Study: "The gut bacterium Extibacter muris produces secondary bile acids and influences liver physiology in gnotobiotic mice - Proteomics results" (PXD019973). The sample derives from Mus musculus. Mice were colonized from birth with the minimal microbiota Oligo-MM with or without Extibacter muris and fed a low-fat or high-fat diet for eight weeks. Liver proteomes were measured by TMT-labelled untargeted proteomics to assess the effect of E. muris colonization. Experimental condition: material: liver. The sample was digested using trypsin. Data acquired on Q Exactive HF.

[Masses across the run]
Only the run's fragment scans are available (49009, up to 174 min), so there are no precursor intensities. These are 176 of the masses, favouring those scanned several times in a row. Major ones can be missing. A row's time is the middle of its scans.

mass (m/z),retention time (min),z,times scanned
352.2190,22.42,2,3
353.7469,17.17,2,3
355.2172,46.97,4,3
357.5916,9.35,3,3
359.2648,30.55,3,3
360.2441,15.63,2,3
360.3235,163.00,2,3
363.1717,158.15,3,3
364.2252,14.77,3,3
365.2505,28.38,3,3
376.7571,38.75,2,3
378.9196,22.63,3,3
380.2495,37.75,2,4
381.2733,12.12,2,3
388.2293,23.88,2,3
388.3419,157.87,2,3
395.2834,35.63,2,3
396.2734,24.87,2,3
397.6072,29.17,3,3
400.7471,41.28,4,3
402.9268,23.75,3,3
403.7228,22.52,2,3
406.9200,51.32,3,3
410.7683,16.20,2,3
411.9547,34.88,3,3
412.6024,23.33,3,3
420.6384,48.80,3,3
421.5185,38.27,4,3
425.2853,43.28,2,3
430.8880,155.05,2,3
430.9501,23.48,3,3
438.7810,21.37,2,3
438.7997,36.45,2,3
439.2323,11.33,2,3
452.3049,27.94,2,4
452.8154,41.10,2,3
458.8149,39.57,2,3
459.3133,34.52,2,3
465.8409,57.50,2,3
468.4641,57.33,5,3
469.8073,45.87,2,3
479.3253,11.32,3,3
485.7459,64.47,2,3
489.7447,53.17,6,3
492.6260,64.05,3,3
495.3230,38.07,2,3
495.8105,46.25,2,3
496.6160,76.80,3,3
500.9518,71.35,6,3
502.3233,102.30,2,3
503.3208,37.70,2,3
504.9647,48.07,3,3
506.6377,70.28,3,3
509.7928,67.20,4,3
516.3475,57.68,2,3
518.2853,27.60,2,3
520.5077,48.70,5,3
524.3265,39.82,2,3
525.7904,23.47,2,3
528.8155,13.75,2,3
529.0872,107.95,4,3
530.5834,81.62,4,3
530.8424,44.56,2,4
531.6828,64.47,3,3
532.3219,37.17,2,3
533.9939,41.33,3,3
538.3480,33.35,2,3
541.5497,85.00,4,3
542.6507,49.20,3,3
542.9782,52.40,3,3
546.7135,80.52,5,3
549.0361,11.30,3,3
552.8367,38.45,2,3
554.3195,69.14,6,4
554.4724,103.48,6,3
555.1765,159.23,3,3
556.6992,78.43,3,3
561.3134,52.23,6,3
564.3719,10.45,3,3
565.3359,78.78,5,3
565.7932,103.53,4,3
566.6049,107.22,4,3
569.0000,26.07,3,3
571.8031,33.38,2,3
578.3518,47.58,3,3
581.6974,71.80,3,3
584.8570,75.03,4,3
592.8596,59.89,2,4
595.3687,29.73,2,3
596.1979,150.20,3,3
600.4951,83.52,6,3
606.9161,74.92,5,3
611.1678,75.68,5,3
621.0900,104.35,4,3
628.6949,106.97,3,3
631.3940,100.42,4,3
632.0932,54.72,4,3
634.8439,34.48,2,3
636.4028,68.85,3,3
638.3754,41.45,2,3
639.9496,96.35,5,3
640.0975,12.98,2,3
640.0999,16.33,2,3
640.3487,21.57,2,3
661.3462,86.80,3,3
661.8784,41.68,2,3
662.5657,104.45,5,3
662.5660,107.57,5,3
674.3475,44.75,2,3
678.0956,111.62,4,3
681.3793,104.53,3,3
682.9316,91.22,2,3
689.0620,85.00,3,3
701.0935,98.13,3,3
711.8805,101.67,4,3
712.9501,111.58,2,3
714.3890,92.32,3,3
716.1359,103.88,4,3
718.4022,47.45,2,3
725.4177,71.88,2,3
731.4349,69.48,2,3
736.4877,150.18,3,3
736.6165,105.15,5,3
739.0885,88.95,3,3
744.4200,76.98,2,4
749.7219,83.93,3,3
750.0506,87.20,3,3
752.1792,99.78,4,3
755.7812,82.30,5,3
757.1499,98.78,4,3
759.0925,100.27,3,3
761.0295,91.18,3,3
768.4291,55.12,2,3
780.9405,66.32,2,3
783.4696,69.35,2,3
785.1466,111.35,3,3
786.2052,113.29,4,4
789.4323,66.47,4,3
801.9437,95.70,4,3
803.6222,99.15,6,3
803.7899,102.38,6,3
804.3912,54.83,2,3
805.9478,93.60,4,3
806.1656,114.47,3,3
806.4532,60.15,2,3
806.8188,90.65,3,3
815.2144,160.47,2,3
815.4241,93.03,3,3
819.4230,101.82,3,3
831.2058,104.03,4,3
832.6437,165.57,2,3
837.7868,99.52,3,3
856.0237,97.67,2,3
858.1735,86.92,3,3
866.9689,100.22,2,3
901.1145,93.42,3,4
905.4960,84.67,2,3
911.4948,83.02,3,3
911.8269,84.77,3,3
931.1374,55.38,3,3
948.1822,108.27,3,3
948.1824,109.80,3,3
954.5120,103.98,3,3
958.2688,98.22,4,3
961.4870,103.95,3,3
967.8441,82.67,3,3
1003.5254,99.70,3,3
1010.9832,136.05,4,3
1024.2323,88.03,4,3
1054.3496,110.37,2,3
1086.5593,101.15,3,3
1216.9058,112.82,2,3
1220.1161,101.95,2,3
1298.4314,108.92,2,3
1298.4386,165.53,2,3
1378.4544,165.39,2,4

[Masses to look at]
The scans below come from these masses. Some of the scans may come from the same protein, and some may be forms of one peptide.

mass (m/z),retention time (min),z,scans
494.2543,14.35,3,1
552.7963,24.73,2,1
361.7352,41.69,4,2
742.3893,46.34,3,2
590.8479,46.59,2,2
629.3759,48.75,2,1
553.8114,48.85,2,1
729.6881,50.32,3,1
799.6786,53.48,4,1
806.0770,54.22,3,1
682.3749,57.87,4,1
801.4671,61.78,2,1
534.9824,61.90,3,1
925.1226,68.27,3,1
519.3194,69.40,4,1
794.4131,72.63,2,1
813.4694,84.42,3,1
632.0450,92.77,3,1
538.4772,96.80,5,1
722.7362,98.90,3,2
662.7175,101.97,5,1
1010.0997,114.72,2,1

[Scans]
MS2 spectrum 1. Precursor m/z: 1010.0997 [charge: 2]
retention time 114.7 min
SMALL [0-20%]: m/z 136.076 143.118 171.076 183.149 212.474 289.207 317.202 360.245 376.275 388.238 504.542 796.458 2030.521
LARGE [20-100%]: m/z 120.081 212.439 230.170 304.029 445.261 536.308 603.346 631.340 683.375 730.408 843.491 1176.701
Assignment: [+229.1629]-SAGWVIPIGLLFC[+57.0215]K[+229.1629]
Probability: 99%
Source protein: Serotransferrin (Tf, Q921I1)
Annotated peaks: b_4+ (631.34); whole tag (230.17); b_5+ (730.41); a_4+ (603.35); b_3+ (445.26); imm(F) (120.08); y_8+ (1176.70); y_3+ (683.38); b_6+ (843.49); y_2+ (536.31); b_1+ (317.20); a_1+ (289.21); y_1+ (376.28); a_2+ (360.25); b_2+ (388.24); y_4+ (796.46)

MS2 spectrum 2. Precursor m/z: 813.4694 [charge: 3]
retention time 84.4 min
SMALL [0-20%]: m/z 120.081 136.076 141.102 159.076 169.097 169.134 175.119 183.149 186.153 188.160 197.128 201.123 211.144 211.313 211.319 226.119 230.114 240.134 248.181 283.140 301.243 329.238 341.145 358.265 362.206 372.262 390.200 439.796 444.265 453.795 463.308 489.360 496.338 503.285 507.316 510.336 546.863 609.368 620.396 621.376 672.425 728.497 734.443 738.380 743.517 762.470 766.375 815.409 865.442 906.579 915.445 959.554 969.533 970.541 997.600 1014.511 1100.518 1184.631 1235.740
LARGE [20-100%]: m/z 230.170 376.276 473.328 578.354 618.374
Assignment: [+229.1629]-K[+229.1629]GVYLTDIMPQGVAMK[+229.1629]
Probability: 90%
Source protein: Na(+)/H(+) exchange regulatory cofactor NHE-RF3 (Pdzk1, Q9JIL4)
Annotated peaks: b_7++ (618.37); whole tag (230.17); y_1+ (376.28); y_3+ (578.35); b_7+ (1235.74); y_7+ (959.55); y_5+ (734.44); y_2+ (507.32); b_4++ (453.80); int(PQ) (226.12); b_5++ (510.34); y_1-H2O+ (358.27); imm(Y) (136.08); int(PQG) (283.14); b_3+ (743.52); b_3++ (372.26); b_4+ (906.58); b_7-H2O++ (609.37)

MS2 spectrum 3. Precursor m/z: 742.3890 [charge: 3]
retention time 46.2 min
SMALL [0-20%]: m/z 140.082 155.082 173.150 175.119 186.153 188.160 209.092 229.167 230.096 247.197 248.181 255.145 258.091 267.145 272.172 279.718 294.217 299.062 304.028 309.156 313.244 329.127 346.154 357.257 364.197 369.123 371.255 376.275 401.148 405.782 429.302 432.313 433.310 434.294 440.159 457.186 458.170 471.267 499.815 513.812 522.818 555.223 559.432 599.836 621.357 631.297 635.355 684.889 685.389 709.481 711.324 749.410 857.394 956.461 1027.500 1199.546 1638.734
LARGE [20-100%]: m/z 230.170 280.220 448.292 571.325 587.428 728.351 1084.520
Assignment: [+229.1629]-K[+229.1629]PGPGMN[+0.9840]GAVEPC[+57.0215]AQPR
Probability: 99%
Source protein: Na(+)/H(+) exchange regulatory cofactor NHE-RF3 (Pdzk1, Q9JIL4)
Annotated peaks: whole tag (230.17); y_6+ (728.35); y_10+ (1084.52); b_7++ (571.33); b_1+ (587.43); b_5++ (448.29); b_9++ (635.36); int(PC[+57.0215]AQ) (457.19); b_8++ (599.84); y_2-NH3+ (255.15); y_2+ (272.17); int(PC[+57.0215]) (258.09); y_11+ (1199.55); int(PC[+57.0215]A) (329.13); y_7+ (857.39); a_1+ (559.43); b_3++ (371.26); b_6++ (513.81); b_11++ (749.41); int(PGPGMN[+0.9840]) (555.22); b_1++ (294.22); y_1+ (175.12); y_8+ (956.46); int(PGMN[+0.9840]) (401.15); int(PG) (155.08); int(PC[+57.0215]-CO) (230.10); b_10++ isotope (685.39); y_6-NH3+ (711.32); y_4+ (471.27); b_10++ (684.89); y_5+ (631.30); y_16+ (1638.73); int(EPC[+57.0215]A) (458.17); y_9+ (1027.50); int(PGPG) (309.16)

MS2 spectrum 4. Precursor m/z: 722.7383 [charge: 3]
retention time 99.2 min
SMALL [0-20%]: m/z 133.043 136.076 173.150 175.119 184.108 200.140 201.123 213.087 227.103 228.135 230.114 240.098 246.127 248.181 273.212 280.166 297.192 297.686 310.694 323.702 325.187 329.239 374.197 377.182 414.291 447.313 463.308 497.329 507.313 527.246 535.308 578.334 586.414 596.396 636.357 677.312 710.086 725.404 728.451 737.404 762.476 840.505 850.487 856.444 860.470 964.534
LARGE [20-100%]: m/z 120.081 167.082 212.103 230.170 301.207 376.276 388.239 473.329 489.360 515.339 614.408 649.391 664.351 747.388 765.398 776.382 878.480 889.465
Assignment: [+229.1629]-ASFETLPNISDLC[+57.0215]LK[+229.1629]
Probability: 90%
Source protein: Mitochondrial fission regulator 1-like (Mtfr1l, Q9CWE0)
Annotated peaks: whole tag (230.17); y_1+ (376.28); b_5+ (765.40); int(PN) (212.10); b_4+ (664.35); y_3+ (649.39); y_2+ (489.36); b_5-H2O+ (747.39); b_1+ (301.21); b_2+ (388.24); b_6+ (878.48); imm(F) (120.08); y_6+ (964.53); y_4+ (762.48); a_6+ (850.49); b_3+ (535.31); a_4+ (636.36); int(PN-CO) (184.11); b_6-H2O+ (860.47); a_5+ (737.40); int(LPN) (325.19); int(PNISD) (527.25); int(NI-CO) (200.14); a_1+ (273.21); a_3+ (507.31); int(IS) (201.12); int(NI) (228.14); imm(C(cam)) (133.04)
Further peaks fit a co-eluting peptide: [+229.1629]-ALTVPELTQQMFDSK[+229.1629] [z=3] - b_2+ (414.29); y_2+ (463.31); b_3+ (515.34); y_3+ (578.33); b_4+ (614.41); y_4+ (725.40); b_6+ (840.51); y_5+ (856.44)

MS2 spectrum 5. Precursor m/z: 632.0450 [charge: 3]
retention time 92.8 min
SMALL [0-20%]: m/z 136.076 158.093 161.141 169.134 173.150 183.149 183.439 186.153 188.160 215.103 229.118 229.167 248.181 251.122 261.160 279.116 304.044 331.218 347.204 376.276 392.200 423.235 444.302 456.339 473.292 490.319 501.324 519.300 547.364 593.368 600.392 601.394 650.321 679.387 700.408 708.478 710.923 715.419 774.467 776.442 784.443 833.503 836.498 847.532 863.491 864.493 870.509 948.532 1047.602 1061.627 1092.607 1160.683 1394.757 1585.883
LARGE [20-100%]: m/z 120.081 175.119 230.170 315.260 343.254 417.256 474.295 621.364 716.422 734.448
Assignment: [+229.1629]-IMFLLVDK[+229.1629]ETAR
Probability: 99%
Source protein: Na(+)/H(+) exchange regulatory cofactor NHE-RF3 (Pdzk1, Q9JIL4)
Annotated peaks: whole tag (230.17); imm(F) (120.08); b_1+ (343.25); b_3+ (621.36); y_1+ (175.12); b_4+ (734.45); b_2+ (474.30); y_5++ (417.26); a_1+ (315.26); int(MF-CO) (251.12); y_3+ (347.20); b_5+ (847.53); y_5+ (833.50); y_1-NH3+ (158.09); int(MF) (279.12); a_3+ (593.37); b_9++ (774.47); b_7+ (1061.63); int(DK[+229.1629]) (473.29); y_6+ (948.53); int(FL) (261.16); int(MFL) (392.20); y_11++ (776.44); y_10++ (710.92); y_8+ (1160.68); int(VD) (215.10); y_7+ (1047.60)

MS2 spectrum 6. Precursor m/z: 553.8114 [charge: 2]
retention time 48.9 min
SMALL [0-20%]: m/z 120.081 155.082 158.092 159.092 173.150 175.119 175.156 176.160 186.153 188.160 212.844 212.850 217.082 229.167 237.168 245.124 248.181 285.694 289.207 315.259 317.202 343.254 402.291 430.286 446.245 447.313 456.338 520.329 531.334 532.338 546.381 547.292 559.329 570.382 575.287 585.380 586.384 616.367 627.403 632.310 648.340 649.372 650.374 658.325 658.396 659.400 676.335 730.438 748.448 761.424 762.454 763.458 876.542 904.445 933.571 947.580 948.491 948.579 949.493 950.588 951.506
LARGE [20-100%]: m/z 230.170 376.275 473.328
Assignment: [+229.1629]-SLWTQSR
Probability: 85%
Other contenders: none of these (15%)
Source protein: LIM domain and actin-binding protein 1 (Lima1, Q9ERG0)
Annotated peaks: whole tag (230.17); b_2+ (430.29); b_1+ (317.20); y_1+ (175.12); imm(W) (159.09); y_1-NH3+ (158.09); b_3+ (616.37); a_1+ (289.21); y_2-NH3+ (245.12); a_2+ (402.29)

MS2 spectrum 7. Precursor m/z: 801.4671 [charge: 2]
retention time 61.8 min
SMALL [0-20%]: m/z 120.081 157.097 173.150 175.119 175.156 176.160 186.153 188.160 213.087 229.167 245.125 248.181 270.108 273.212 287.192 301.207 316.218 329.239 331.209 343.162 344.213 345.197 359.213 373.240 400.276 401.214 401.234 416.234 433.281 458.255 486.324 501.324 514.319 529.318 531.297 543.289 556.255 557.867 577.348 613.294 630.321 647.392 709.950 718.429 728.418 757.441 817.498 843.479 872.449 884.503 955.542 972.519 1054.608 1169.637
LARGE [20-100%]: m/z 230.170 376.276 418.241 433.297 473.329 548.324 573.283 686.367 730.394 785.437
Assignment: [+229.1629]-NNDLVVAVN[+0.9840]GK[+229.1629]
Probability: 99%
Source protein: Na(+)/H(+) exchange regulatory cofactor NHE-RF3 (Pdzk1, Q9JIL4)
Annotated peaks: whole tag (230.17); b_3+ (573.28); y_2+ (433.30); b_5+ (785.44); y_3+ (548.32); b_4+ (686.37); y_1+ (376.28); b_6+ (884.50); b_7+ (955.54); b_1+ (344.21); y_5+ (718.43); y_4+ (647.39); a_5+ (757.44); y_6+ (817.50); a_1+ (316.22); b_2+ (458.26); b_3-NH3+ (556.26); y_3-NH3+ (531.30); b_8+ (1054.61); b_9+ (1169.64); int(NDL) (343.16)

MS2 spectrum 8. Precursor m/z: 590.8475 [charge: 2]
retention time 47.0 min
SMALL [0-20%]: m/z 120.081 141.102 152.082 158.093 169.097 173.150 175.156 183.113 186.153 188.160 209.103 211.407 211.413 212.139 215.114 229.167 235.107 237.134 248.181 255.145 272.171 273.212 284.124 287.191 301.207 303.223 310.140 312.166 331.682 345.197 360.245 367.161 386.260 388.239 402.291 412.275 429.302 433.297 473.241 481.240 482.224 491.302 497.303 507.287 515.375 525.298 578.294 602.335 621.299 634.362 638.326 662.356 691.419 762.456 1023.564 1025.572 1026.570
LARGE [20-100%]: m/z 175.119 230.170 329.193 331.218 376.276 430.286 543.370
Assignment: [+229.1629]-TVLPPDGPR
Probability: 99%
Source protein: Serotransferrin (Tf, Q921I1)
Annotated peaks: y_3+ (329.19); whole tag (230.17); b_2+ (430.29); b_3+ (543.37); b_1+ (331.22); y_1+ (175.12); a_2+ (402.29); y_3-NH3+ (312.17); y_6+ (638.33); int(PPD) (310.14); b_2-H2O+ (412.28); y_2-NH3+ (255.15); y_6-NH3+ (621.30); y_2+ (272.17); a_1+ (303.22); a_3+ (515.38); y_1-NH3+ (158.09); int(PPDG) (367.16)

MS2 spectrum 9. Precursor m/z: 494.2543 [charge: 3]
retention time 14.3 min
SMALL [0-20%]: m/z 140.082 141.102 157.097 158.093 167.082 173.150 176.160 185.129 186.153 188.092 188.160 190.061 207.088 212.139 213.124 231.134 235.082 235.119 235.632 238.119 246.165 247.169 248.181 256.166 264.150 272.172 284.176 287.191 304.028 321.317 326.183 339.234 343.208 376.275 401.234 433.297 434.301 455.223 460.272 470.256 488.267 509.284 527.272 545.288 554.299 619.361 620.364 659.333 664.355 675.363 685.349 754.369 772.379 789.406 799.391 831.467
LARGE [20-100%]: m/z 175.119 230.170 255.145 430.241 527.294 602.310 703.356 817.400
Assignment: [+229.1629]-GGGSGGTNHPSAPR
Probability: 99%
Source protein: Protein PRRC2A (Prrc2a, Q7TSC1)
Annotated peaks: y_5+ (527.29); whole tag (230.17); y_1+ (175.12); y_2-NH3+ (255.15); b_8+ (817.40); b_6+ (602.31); y_4+ (430.24); b_7+ (703.36); a_7+ (675.36); y_2+ (272.17); b_5+ (545.29); y_1-NH3+ (158.09); a_8+ (789.41); y_5-H2O+ (509.28); b_4+ (488.27); y_3+ (343.21); b_3+ (401.23); y_5++ (264.15); a_4+ (460.27); b_5-H2O+ (527.27); b_8-H2O+ (799.39); b_7-H2O+ (685.35); y_3-NH3+ (326.18); b_4-H2O+ (470.26); y_6+ (664.36); b_1+ (287.19); int(HP) (235.12)

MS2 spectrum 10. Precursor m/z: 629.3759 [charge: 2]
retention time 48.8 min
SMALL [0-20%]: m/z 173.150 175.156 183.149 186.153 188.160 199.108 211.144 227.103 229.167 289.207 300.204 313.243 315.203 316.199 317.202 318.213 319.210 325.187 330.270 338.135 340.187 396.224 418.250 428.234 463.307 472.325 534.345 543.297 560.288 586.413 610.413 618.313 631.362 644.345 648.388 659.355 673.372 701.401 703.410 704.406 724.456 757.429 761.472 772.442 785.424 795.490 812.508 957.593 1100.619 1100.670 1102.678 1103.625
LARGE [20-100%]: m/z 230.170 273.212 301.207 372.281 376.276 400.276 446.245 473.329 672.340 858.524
Assignment: [+229.1629]-SELPEPK[+229.1629]
Probability: 80%
Other contenders: none of these (20%)
Source protein: CASP8-associated protein 2 (Casp8ap2, Q9WUF3), if the peptide is right
Annotated peaks: whole tag (230.17); y_2+ (473.33); b_2+ (446.25); y_1+ (376.28); b_1+ (317.20); a_2+ (418.25); y_5+ (812.51); a_5+ (757.43); b_5+ (785.42); a_1+ (289.21); int(ELP) (340.19); b_2-H2O+ (428.23)

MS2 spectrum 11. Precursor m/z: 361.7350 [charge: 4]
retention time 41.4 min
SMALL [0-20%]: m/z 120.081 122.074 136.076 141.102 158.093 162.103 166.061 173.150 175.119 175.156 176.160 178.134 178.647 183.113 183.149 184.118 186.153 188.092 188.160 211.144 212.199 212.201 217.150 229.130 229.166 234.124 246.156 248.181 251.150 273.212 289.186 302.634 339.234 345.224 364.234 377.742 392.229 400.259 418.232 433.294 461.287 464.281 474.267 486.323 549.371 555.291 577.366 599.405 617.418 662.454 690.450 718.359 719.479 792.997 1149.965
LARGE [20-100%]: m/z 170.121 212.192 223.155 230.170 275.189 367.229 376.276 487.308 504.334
Assignment: [+229.1629]-HPLLHIQK[+229.1629]
Probability: 99%
Source protein: Endoplasmic reticulum resident protein 44 (Erp44, Q9D1Q6)
Annotated peaks: whole tag (230.17); y_1+ (376.28); b_1+ (367.23); y_2+ (504.33); y_2-NH3+ (487.31); y_3+ (617.42); a_1+ (339.23); b_3+ (577.37); b_4+ (690.45); y_2-H2O+ (486.32); int(PLLH) (461.29); y_4++ (377.74); b_1++ (184.12); int(LLH) (364.23); a_4+ (662.45); a_3+ (549.37); y_3-H2O+ (599.41); b_2+ (464.28); b_3++ (289.19)

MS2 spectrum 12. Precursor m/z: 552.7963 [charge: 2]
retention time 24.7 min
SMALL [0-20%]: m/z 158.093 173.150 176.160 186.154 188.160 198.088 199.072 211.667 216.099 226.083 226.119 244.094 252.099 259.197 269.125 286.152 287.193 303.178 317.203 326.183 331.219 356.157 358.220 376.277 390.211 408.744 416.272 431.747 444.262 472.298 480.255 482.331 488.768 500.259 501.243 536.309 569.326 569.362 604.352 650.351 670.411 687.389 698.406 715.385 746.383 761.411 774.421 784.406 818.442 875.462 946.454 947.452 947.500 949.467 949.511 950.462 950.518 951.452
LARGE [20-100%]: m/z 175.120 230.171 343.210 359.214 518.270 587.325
Assignment: [+229.1629]-ELDQSQR
Probability: 99%
Source protein: Na(+)/H(+) exchange regulatory cofactor NHE-RF3 (Pdzk1, Q9JIL4)
Annotated peaks: whole tag (230.17); b_3+ (587.33); y_1+ (175.12); y_4+ (518.27); b_1+ (359.21); b_4+ (715.39); y_1-NH3+ (158.09); a_1+ (331.22); b_2+ (472.30); y_6+ (746.38); y_4-H2O+ (500.26); int(QS) (216.10); y_2-NH3+ (286.15); int(QS-H2O) (198.09); y_4-NH3+ (501.24); int(DQ) (244.09); y_2+ (303.18); a_4+ (687.39); b_5-H2O+ (784.41); y_3+ (390.21)

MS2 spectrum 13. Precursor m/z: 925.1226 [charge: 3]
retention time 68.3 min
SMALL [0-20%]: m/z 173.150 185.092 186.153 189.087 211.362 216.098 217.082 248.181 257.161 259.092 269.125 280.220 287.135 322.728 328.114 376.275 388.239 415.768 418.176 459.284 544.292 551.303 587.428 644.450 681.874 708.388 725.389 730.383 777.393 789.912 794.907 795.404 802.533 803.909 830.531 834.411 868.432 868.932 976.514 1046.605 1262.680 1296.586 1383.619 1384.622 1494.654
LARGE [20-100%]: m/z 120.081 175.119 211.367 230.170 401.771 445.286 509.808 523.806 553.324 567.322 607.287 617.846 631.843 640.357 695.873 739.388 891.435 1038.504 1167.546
Assignment: [+229.1629]-K[+229.1629]GWSESEQSEEFGGGIATMER
Probability: 99%
Source protein: LIM domain and actin-binding protein 1 (Lima1, Q9ERG0)
Annotated peaks: whole tag (230.17); b_7++ (631.84); y_1+ (175.12); y_9+ (891.44); b_8++ (695.87); b_5++ (523.81); y_10+ (1038.50); b_6++ (567.32); imm(F) (120.08); y_5+ (607.29); b_9++ (739.39); y_11+ (1167.55); b_1+ (587.43); b_10++ (803.91); int(SE) (217.08); b_9-H2O++ (730.38); b_4++ (459.28); b_3++ (415.77); y_13+ isotope (1384.62); b_2+ (644.45); y_13+ (1383.62); b_10-NH3++ (795.40); y_7+ (777.39); b_7+ (1262.68); b_3+ (830.53); y_2-NH3+ (287.14); y_3-NH3+ (418.18); a_3+ (802.53); b_2++ (322.73); y_12+ (1296.59); int(EE) (259.09); b_5+ (1046.61); b_11++ (868.43); int(SE-CO) (189.09); int(QS) (216.10); y_8+ (834.41); y_14-NH3+ (1494.65); b_10-H2O++ (794.91)

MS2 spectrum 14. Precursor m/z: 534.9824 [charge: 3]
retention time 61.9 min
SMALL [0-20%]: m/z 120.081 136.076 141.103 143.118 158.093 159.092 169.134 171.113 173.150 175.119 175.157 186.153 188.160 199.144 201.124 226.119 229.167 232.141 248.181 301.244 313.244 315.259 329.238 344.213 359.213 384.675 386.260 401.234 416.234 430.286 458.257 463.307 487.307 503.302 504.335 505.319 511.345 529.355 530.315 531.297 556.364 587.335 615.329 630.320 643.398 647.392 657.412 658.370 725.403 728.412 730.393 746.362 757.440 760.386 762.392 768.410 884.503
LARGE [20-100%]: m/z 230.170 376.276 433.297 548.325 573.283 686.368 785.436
Assignment: [+229.1629]-NNDLVVAVN[+0.9840]GK[+229.1629] with an M+1 precursor
Probability: 90%
Source protein: Na(+)/H(+) exchange regulatory cofactor NHE-RF3 (Pdzk1, Q9JIL4)
Annotated peaks: b_3+ (573.28); whole tag (230.17); b_4+ (686.37); y_2+ (433.30); y_3+ (548.33); b_5+ (785.44); y_1+ (376.28); y_4+ (647.39); b_2+ (458.26); int(VA-CO) (143.12); a_5+ (757.44); int(VA) (171.11); y_3-NH3+ (531.30); b_1+ (344.21); a_4+ (658.37); b_6+ (884.50); y_3-H2O+ (530.32); b_5-NH3+ (768.41); int(VV) (199.14)

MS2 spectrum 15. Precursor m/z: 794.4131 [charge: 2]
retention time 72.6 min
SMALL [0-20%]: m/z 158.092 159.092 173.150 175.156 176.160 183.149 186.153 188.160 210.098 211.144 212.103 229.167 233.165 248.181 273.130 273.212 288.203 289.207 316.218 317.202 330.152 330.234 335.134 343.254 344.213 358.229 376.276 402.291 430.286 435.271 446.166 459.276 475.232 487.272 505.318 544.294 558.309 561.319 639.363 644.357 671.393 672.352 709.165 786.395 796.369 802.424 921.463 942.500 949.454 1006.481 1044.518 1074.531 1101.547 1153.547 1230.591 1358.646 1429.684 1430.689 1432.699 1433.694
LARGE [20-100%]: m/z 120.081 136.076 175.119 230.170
Assignment: [+229.1629]-QEGQNYGFFLR
Probability: 99%
Source protein: Na(+)/H(+) exchange regulatory cofactor NHE-RF3 (Pdzk1, Q9JIL4)
Annotated peaks: whole tag (230.17); imm(F) (120.08); y_1+ (175.12); imm(Y) (136.08); b_7+ (1006.48); b_1+ (358.23); b_5+ (786.40); y_1-NH3+ (158.09); y_9+ (1101.55); a_1+ (330.23); b_2+ (487.27); y_10+ (1230.59); b_3+ (544.29); b_4+ (672.35); a_2+ (459.28); y_6+ (802.42); a_4+ (644.36); b_6+ (949.45); b_8+ (1153.55); y_3+ (435.27); int(NYG) (335.13); y_2+ (288.20); y_5+ (639.36); a_6+ (921.46); y_8+ (1044.52)

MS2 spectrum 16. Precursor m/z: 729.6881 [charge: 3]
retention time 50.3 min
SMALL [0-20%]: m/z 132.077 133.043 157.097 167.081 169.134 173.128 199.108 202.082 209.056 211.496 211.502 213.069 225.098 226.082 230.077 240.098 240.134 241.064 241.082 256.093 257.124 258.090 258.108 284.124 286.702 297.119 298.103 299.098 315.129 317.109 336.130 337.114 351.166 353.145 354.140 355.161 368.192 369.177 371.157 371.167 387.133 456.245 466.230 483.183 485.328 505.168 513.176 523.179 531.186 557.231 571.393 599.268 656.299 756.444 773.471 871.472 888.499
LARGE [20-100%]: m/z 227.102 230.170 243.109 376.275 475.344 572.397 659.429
Assignment: NQQEGVC[+57.0215]PEGSIDNSPVK[+229.1629]
Probability: 99%
Source protein: Serotransferrin (Tf, Q921I1)
Annotated peaks: y_3+ (572.40); y_1+ (376.28); y_2+ (475.34); whole tag (230.17); int(PE) (227.10); b_2+ (243.11); y_4+ (659.43); int(PEG) (284.12); int(C[+57.0215]PE) (387.13); b_2-NH3+ (226.08); int(PE-CO) (199.11); imm(C(cam)) (133.04); y_5+ (773.47); b_3+ (371.17); y_6+ (888.50); int(PEGS) (371.16); int(QE-H2O) (240.10); y_3++ (286.70); int(DN) (230.08); y_6-NH3+ (871.47); y_5-NH3+ (756.44); int(PEGSID) (599.27); int(C[+57.0215]P) (258.09); b_3-NH3+ (354.14); int(QE) (258.11); b_4-NH3+ (483.18); int(GV) (157.10); b_5+ (557.23); int(QEG) (315.13); int(DNS) (317.11); b_2-H2O+ (225.10); int(NS) (202.08); b_6+ (656.30); int(QEG-H2O) (297.12); int(DNS-H2O) (299.10); int(QQ) (257.12)

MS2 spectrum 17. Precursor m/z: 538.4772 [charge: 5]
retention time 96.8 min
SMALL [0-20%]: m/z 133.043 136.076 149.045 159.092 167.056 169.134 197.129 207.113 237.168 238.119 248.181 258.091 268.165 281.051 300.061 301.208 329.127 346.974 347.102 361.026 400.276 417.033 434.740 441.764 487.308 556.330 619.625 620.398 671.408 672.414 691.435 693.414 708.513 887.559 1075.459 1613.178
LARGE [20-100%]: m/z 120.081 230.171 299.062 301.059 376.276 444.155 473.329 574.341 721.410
Assignment: [+229.1629]-AVSSFFSGSC[+57.0215]VPC[+57.0215]ADPVAFPK[+229.1629]
Probability: 99%
Source protein: Serotransferrin (Tf, Q921I1)
Annotated peaks: imm(F) (120.08); y_2+ (473.33); y_1+ (376.28); int(PC[+57.0215]AD) (444.16); b_5+ (721.41); b_4+ (574.34); whole tag (230.17); y_2++ (237.17); int(PC[+57.0215]) (258.09); b_4-H2O+ (556.33); b_1+ (301.21); int(C[+57.0215]AD) (347.10); b_3+ (487.31); int(VP-CO) (169.13); int(PC[+57.0215]A) (329.13); int(PVA) (268.17); int(VP) (197.13); imm(C(cam)) (133.04); y_6+ (887.56); b_2+ (400.28); a_5+ (693.41); y_4+ (691.44); y_3+ (620.40)

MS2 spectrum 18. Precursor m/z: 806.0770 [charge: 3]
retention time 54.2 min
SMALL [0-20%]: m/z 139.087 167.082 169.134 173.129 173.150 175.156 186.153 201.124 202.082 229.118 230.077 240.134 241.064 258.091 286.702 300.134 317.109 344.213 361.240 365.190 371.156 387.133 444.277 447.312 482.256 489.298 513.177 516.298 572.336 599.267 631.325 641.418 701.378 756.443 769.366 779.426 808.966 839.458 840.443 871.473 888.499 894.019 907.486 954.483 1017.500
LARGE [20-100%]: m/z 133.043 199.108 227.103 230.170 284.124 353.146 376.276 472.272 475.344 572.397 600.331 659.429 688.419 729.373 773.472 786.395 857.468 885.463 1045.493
Relative to scan 16, the neutral mass is about 229.17 Da heavier. Recurring here: scan 16's y_1+, y_2+, y_3+, y_3++, y_4+, y_5+ and y_6+. Shifted by that mass: that scan's b_2+ to 472.27, b_3+ to 600.33, b_5+ to 786.40, b_6+ to 885.46.
Assignment: [+229.1629]-NQQEGVC[+57.0215]PEGSIDNSPVK[+229.1629]
Probability: 99%
Source protein: Serotransferrin (Tf, Q921I1)
Annotated peaks: y_3+ (572.40); y_1+ (376.28); b_5+ (786.40); whole tag (230.17); b_6+ (885.46); a_6+ (857.47); b_4+ (729.37); b_3+ (600.33); int(PE) (227.10); b_7+ (1045.49); b_2+ (472.27); imm(C(cam)) (133.04); y_4+ (659.43); y_2+ (475.34); int(PEG) (284.12); int(PE-CO) (199.11); y_5+ (773.47); b_1+ (344.21); y_6+ (888.50); int(C[+57.0215]PE) (387.13); a_7+ (1017.50); a_4+ (701.38); a_3+ (572.34); a_2+ (444.28); y_3++ (286.70); int(PEGS) (371.16); b_5-NH3+ (769.37); y_5-NH3+ (756.44); int(C[+57.0215]P) (258.09); int(SI-CO) (173.13); y_6-NH3+ (871.47); int(NS) (202.08); int(PEGSID) (599.27); y_4-H2O+ (641.42); int(DN) (230.08); int(SI) (201.12); int(DNS) (317.11); int(ID) (229.12)

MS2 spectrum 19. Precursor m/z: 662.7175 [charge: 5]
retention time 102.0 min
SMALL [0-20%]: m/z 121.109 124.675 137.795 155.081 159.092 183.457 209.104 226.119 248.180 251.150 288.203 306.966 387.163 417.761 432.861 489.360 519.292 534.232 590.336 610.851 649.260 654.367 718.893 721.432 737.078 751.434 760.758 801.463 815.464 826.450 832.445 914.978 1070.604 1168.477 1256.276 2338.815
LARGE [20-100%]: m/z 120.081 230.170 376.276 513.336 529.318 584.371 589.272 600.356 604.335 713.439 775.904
Assignment: no peptide assigned

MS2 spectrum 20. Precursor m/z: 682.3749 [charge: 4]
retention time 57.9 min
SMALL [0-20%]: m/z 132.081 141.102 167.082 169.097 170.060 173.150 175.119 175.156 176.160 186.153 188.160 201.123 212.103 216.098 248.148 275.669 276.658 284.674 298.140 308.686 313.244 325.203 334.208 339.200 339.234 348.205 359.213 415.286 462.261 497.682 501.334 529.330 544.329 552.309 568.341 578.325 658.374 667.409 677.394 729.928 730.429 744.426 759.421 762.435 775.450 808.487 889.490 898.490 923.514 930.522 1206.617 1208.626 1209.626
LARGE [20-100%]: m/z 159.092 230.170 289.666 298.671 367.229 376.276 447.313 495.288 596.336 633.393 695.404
Assignment: [+229.1629]-HQTVLDNTEGK[+229.1629]NPAEWAK[+229.1629] with an M+1 precursor
Probability: 80%
Other contenders: [+229.1629]-HQTVLDN[+0.9840]TEGK[+229.1629]NPAEWAK[+229.1629] (10%); none of these (10%)
Source protein: Serotransferrin (Tf, Q921I1)
Annotated peaks, assuming the first: whole tag (230.17); y_2+ (447.31); y_1+ (376.28); b_3-H2O++ (289.67); b_1+ (367.23); b_3++ (298.67); b_3+ (596.34); y_3+ (633.39); b_2+ (495.29); b_4+ (695.40); imm(W) (159.09); y_4+ (762.44); b_2++ (248.15); b_3-H2O+ (578.33); b_6+ (923.51); int(PA) (169.10); int(GK[+229.1629]N) (529.33); b_4-H2O++ (339.20); a_1+ (339.23); int(PAE) (298.14); b_4++ (348.21); y_4-H2O+ (744.43); int(EGK[+229.1629]) (544.33); b_6++ (462.26); b_5+ (808.49); int(GK[+229.1629]) (415.29); y_6+ (930.52); b_4-H2O+ (677.39); int(PA-CO) (141.10); a_4+ (667.41); int(EGK[+229.1629]N) (658.37); int(TV) (201.12); int(NP) (212.10); y_3-NH3++ (308.69); int(NT) (216.10); b_12++ (898.49); y_9++ isotope (730.43); a_3+ (568.34); y_9++ (729.93); b_12-H2O++ (889.49)

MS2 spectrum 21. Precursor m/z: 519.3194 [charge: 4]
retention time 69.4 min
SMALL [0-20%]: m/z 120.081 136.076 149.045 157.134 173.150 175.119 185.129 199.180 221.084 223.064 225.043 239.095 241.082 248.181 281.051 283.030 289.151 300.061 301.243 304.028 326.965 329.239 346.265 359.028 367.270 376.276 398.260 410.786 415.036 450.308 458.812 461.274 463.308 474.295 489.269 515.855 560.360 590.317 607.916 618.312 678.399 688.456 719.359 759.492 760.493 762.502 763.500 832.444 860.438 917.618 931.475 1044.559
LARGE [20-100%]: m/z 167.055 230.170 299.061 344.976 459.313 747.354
Assignment: [+229.1629]-VC[+57.0215]EEIAIIPSK[+229.1629]K[+229.1629]
Probability: 99%
Source protein: Small ribosomal subunit protein eS17 (Rps17, P63276)
Annotated peaks: y_4++ (459.31); b_4+ (747.35); whole tag (230.17); b_3+ (618.31); b_6+ (931.48); b_5+ (860.44); y_1+ (376.28); b_2+ (489.27); y_5++ (515.86); a_4+ (719.36); y_3++ (410.79); b_1+ (329.24); a_3+ (590.32); y_4+ (917.62); int(IA) (185.13); int(IA-CO) (157.13); a_1+ (301.24); a_5+ (832.44); y_7++ (607.92); b_7+ (1044.56); a_2+ (461.27); y_2++ (367.27); y_4-H2O++ (450.31)

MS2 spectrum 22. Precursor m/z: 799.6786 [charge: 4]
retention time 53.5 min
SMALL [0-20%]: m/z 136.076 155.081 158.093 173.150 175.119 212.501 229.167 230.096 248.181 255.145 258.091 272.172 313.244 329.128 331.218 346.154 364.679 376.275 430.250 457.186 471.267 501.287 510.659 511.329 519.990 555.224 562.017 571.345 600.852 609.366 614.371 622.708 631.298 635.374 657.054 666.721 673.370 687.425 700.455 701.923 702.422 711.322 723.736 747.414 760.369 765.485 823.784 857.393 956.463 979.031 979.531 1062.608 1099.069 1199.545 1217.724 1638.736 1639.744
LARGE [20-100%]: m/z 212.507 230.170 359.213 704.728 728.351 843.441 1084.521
Against scan 3, the neutral mass is about 970.54 Da heavier. Shared peaks include scan 3's y_4+, y_5+, y_6+, y_7+, y_8+, y_10+, y_11+ and y_16+.
Assignment: [+229.1629]-EAALNDK[+229.1629]K[+229.1629]PGPGMN[+0.9840]GAVEPC[+57.0215]AQPR
Probability: 99%
Source protein: Na(+)/H(+) exchange regulatory cofactor NHE-RF3 (Pdzk1, Q9JIL4)
Annotated peaks: whole tag (230.17); y_6+ (728.35); y_10+ (1084.52); b_6+ (843.44); b_14+++ (704.73); b_1+ (359.21); y_11+ (1199.55); b_3+ (501.29); y_2+ (272.17); y_2-NH3+ (255.15); int(PC[+57.0215]AQ) (457.19); b_2+ (430.25); y_4+ (471.27); int(PC[+57.0215]) (258.09); b_15+++ (723.74); a_1+ (331.22); b_12+++ (622.71); b_4+ (614.37); b_8+++ (519.99); y_6++ (364.68); int(PC[+57.0215]A) (329.13); y_1+ (175.12); b_7++ (600.85); int(PG) (155.08); y_7+ (857.39); y_5+ (631.30); int(PGPGMN[+0.9840]) (555.22); b_10+++ (571.35); int(PC[+57.0215]-CO) (230.10); y_16+ (1638.74); y_6-NH3+ (711.32); y_1-NH3+ (158.09); b_16+++ (747.41); y_8+ (956.46)

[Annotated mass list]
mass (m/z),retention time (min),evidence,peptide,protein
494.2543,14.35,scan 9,[+229.1629]-GGGSGGTNHPSAPR,Prrc2a
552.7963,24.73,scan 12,[+229.1629]-ELDQSQR,Pdzk1
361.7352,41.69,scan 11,[+229.1629]-HPLLHIQK[+229.1629],Erp44
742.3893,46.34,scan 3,[+229.1629]-K[+229.1629]PGPGMN[+0.9840]GAVEPC[+57.0215]AQPR,Pdzk1
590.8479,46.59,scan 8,[+229.1629]-TVLPPDGPR,Tf
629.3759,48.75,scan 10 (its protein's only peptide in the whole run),[+229.1629]-SELPEPK[+229.1629] (uncertain),"Casp8ap2, if the peptide is right (rests on one peptide)"
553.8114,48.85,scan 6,[+229.1629]-SLWTQSR,Lima1
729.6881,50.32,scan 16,NQQEGVC[+57.0215]PEGSIDNSPVK[+229.1629],Tf
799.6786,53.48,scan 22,[+229.1629]-EAALNDK[+229.1629]K[+229.1629]PGPGMN[+0.9840]GAVEPC[+57.0215]AQPR,Pdzk1
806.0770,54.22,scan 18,[+229.1629]-NQQEGVC[+57.0215]PEGSIDNSPVK[+229.1629],Tf
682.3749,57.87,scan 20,[+229.1629]-HQTVLDNTEGK[+229.1629]NPAEWAK[+229.1629] with an M+1 precursor (modification uncertain),Tf
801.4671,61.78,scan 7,[+229.1629]-NNDLVVAVN[+0.9840]GK[+229.1629],Pdzk1
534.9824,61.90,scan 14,[+229.1629]-NNDLVVAVN[+0.9840]GK[+229.1629] with an M+1 precursor,Pdzk1
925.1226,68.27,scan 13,[+229.1629]-K[+229.1629]GWSESEQSEEFGGGIATMER,Lima1
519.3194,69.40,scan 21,[+229.1629]-VC[+57.0215]EEIAIIPSK[+229.1629]K[+229.1629],Rps17
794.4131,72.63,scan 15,[+229.1629]-QEGQNYGFFLR,Pdzk1
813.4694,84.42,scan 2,[+229.1629]-K[+229.1629]GVYLTDIMPQGVAMK[+229.1629],Pdzk1
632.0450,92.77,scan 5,[+229.1629]-IMFLLVDK[+229.1629]ETAR,Pdzk1
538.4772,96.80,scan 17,[+229.1629]-AVSSFFSGSC[+57.0215]VPC[+57.0215]ADPVAFPK[+229.1629],Tf
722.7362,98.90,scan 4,[+229.1629]-ASFETLPNISDLC[+57.0215]LK[+229.1629],Mtfr1l
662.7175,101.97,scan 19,unknown,-
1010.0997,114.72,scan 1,[+229.1629]-SAGWVIPIGLLFC[+57.0215]K[+229.1629],Tf

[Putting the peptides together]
- Scans 1, 8, 16, 17, 18 and 20: 5 peptides of Serotransferrin (Tf, Q921I1). These scans cover residues 47-55, 144-157, 168-188, 344-361 and 555-572 of its 697 residues.
- Scans 2, 3, 5, 7, 12, 14, 15 and 22: 7 peptides of Na(+)/H(+) exchange regulatory cofactor NHE-RF3 (Pdzk1, Q9JIL4). These scans cover residues 15-25, 104-134, 156-171, 207-218 and 284-294 of its 519 residues.
- Scans 6 and 13: 2 peptides of LIM domain and actin-binding protein 1 (Lima1, Q9ERG0). These scans cover residues 211-217 and 612-632 of its 753 residues.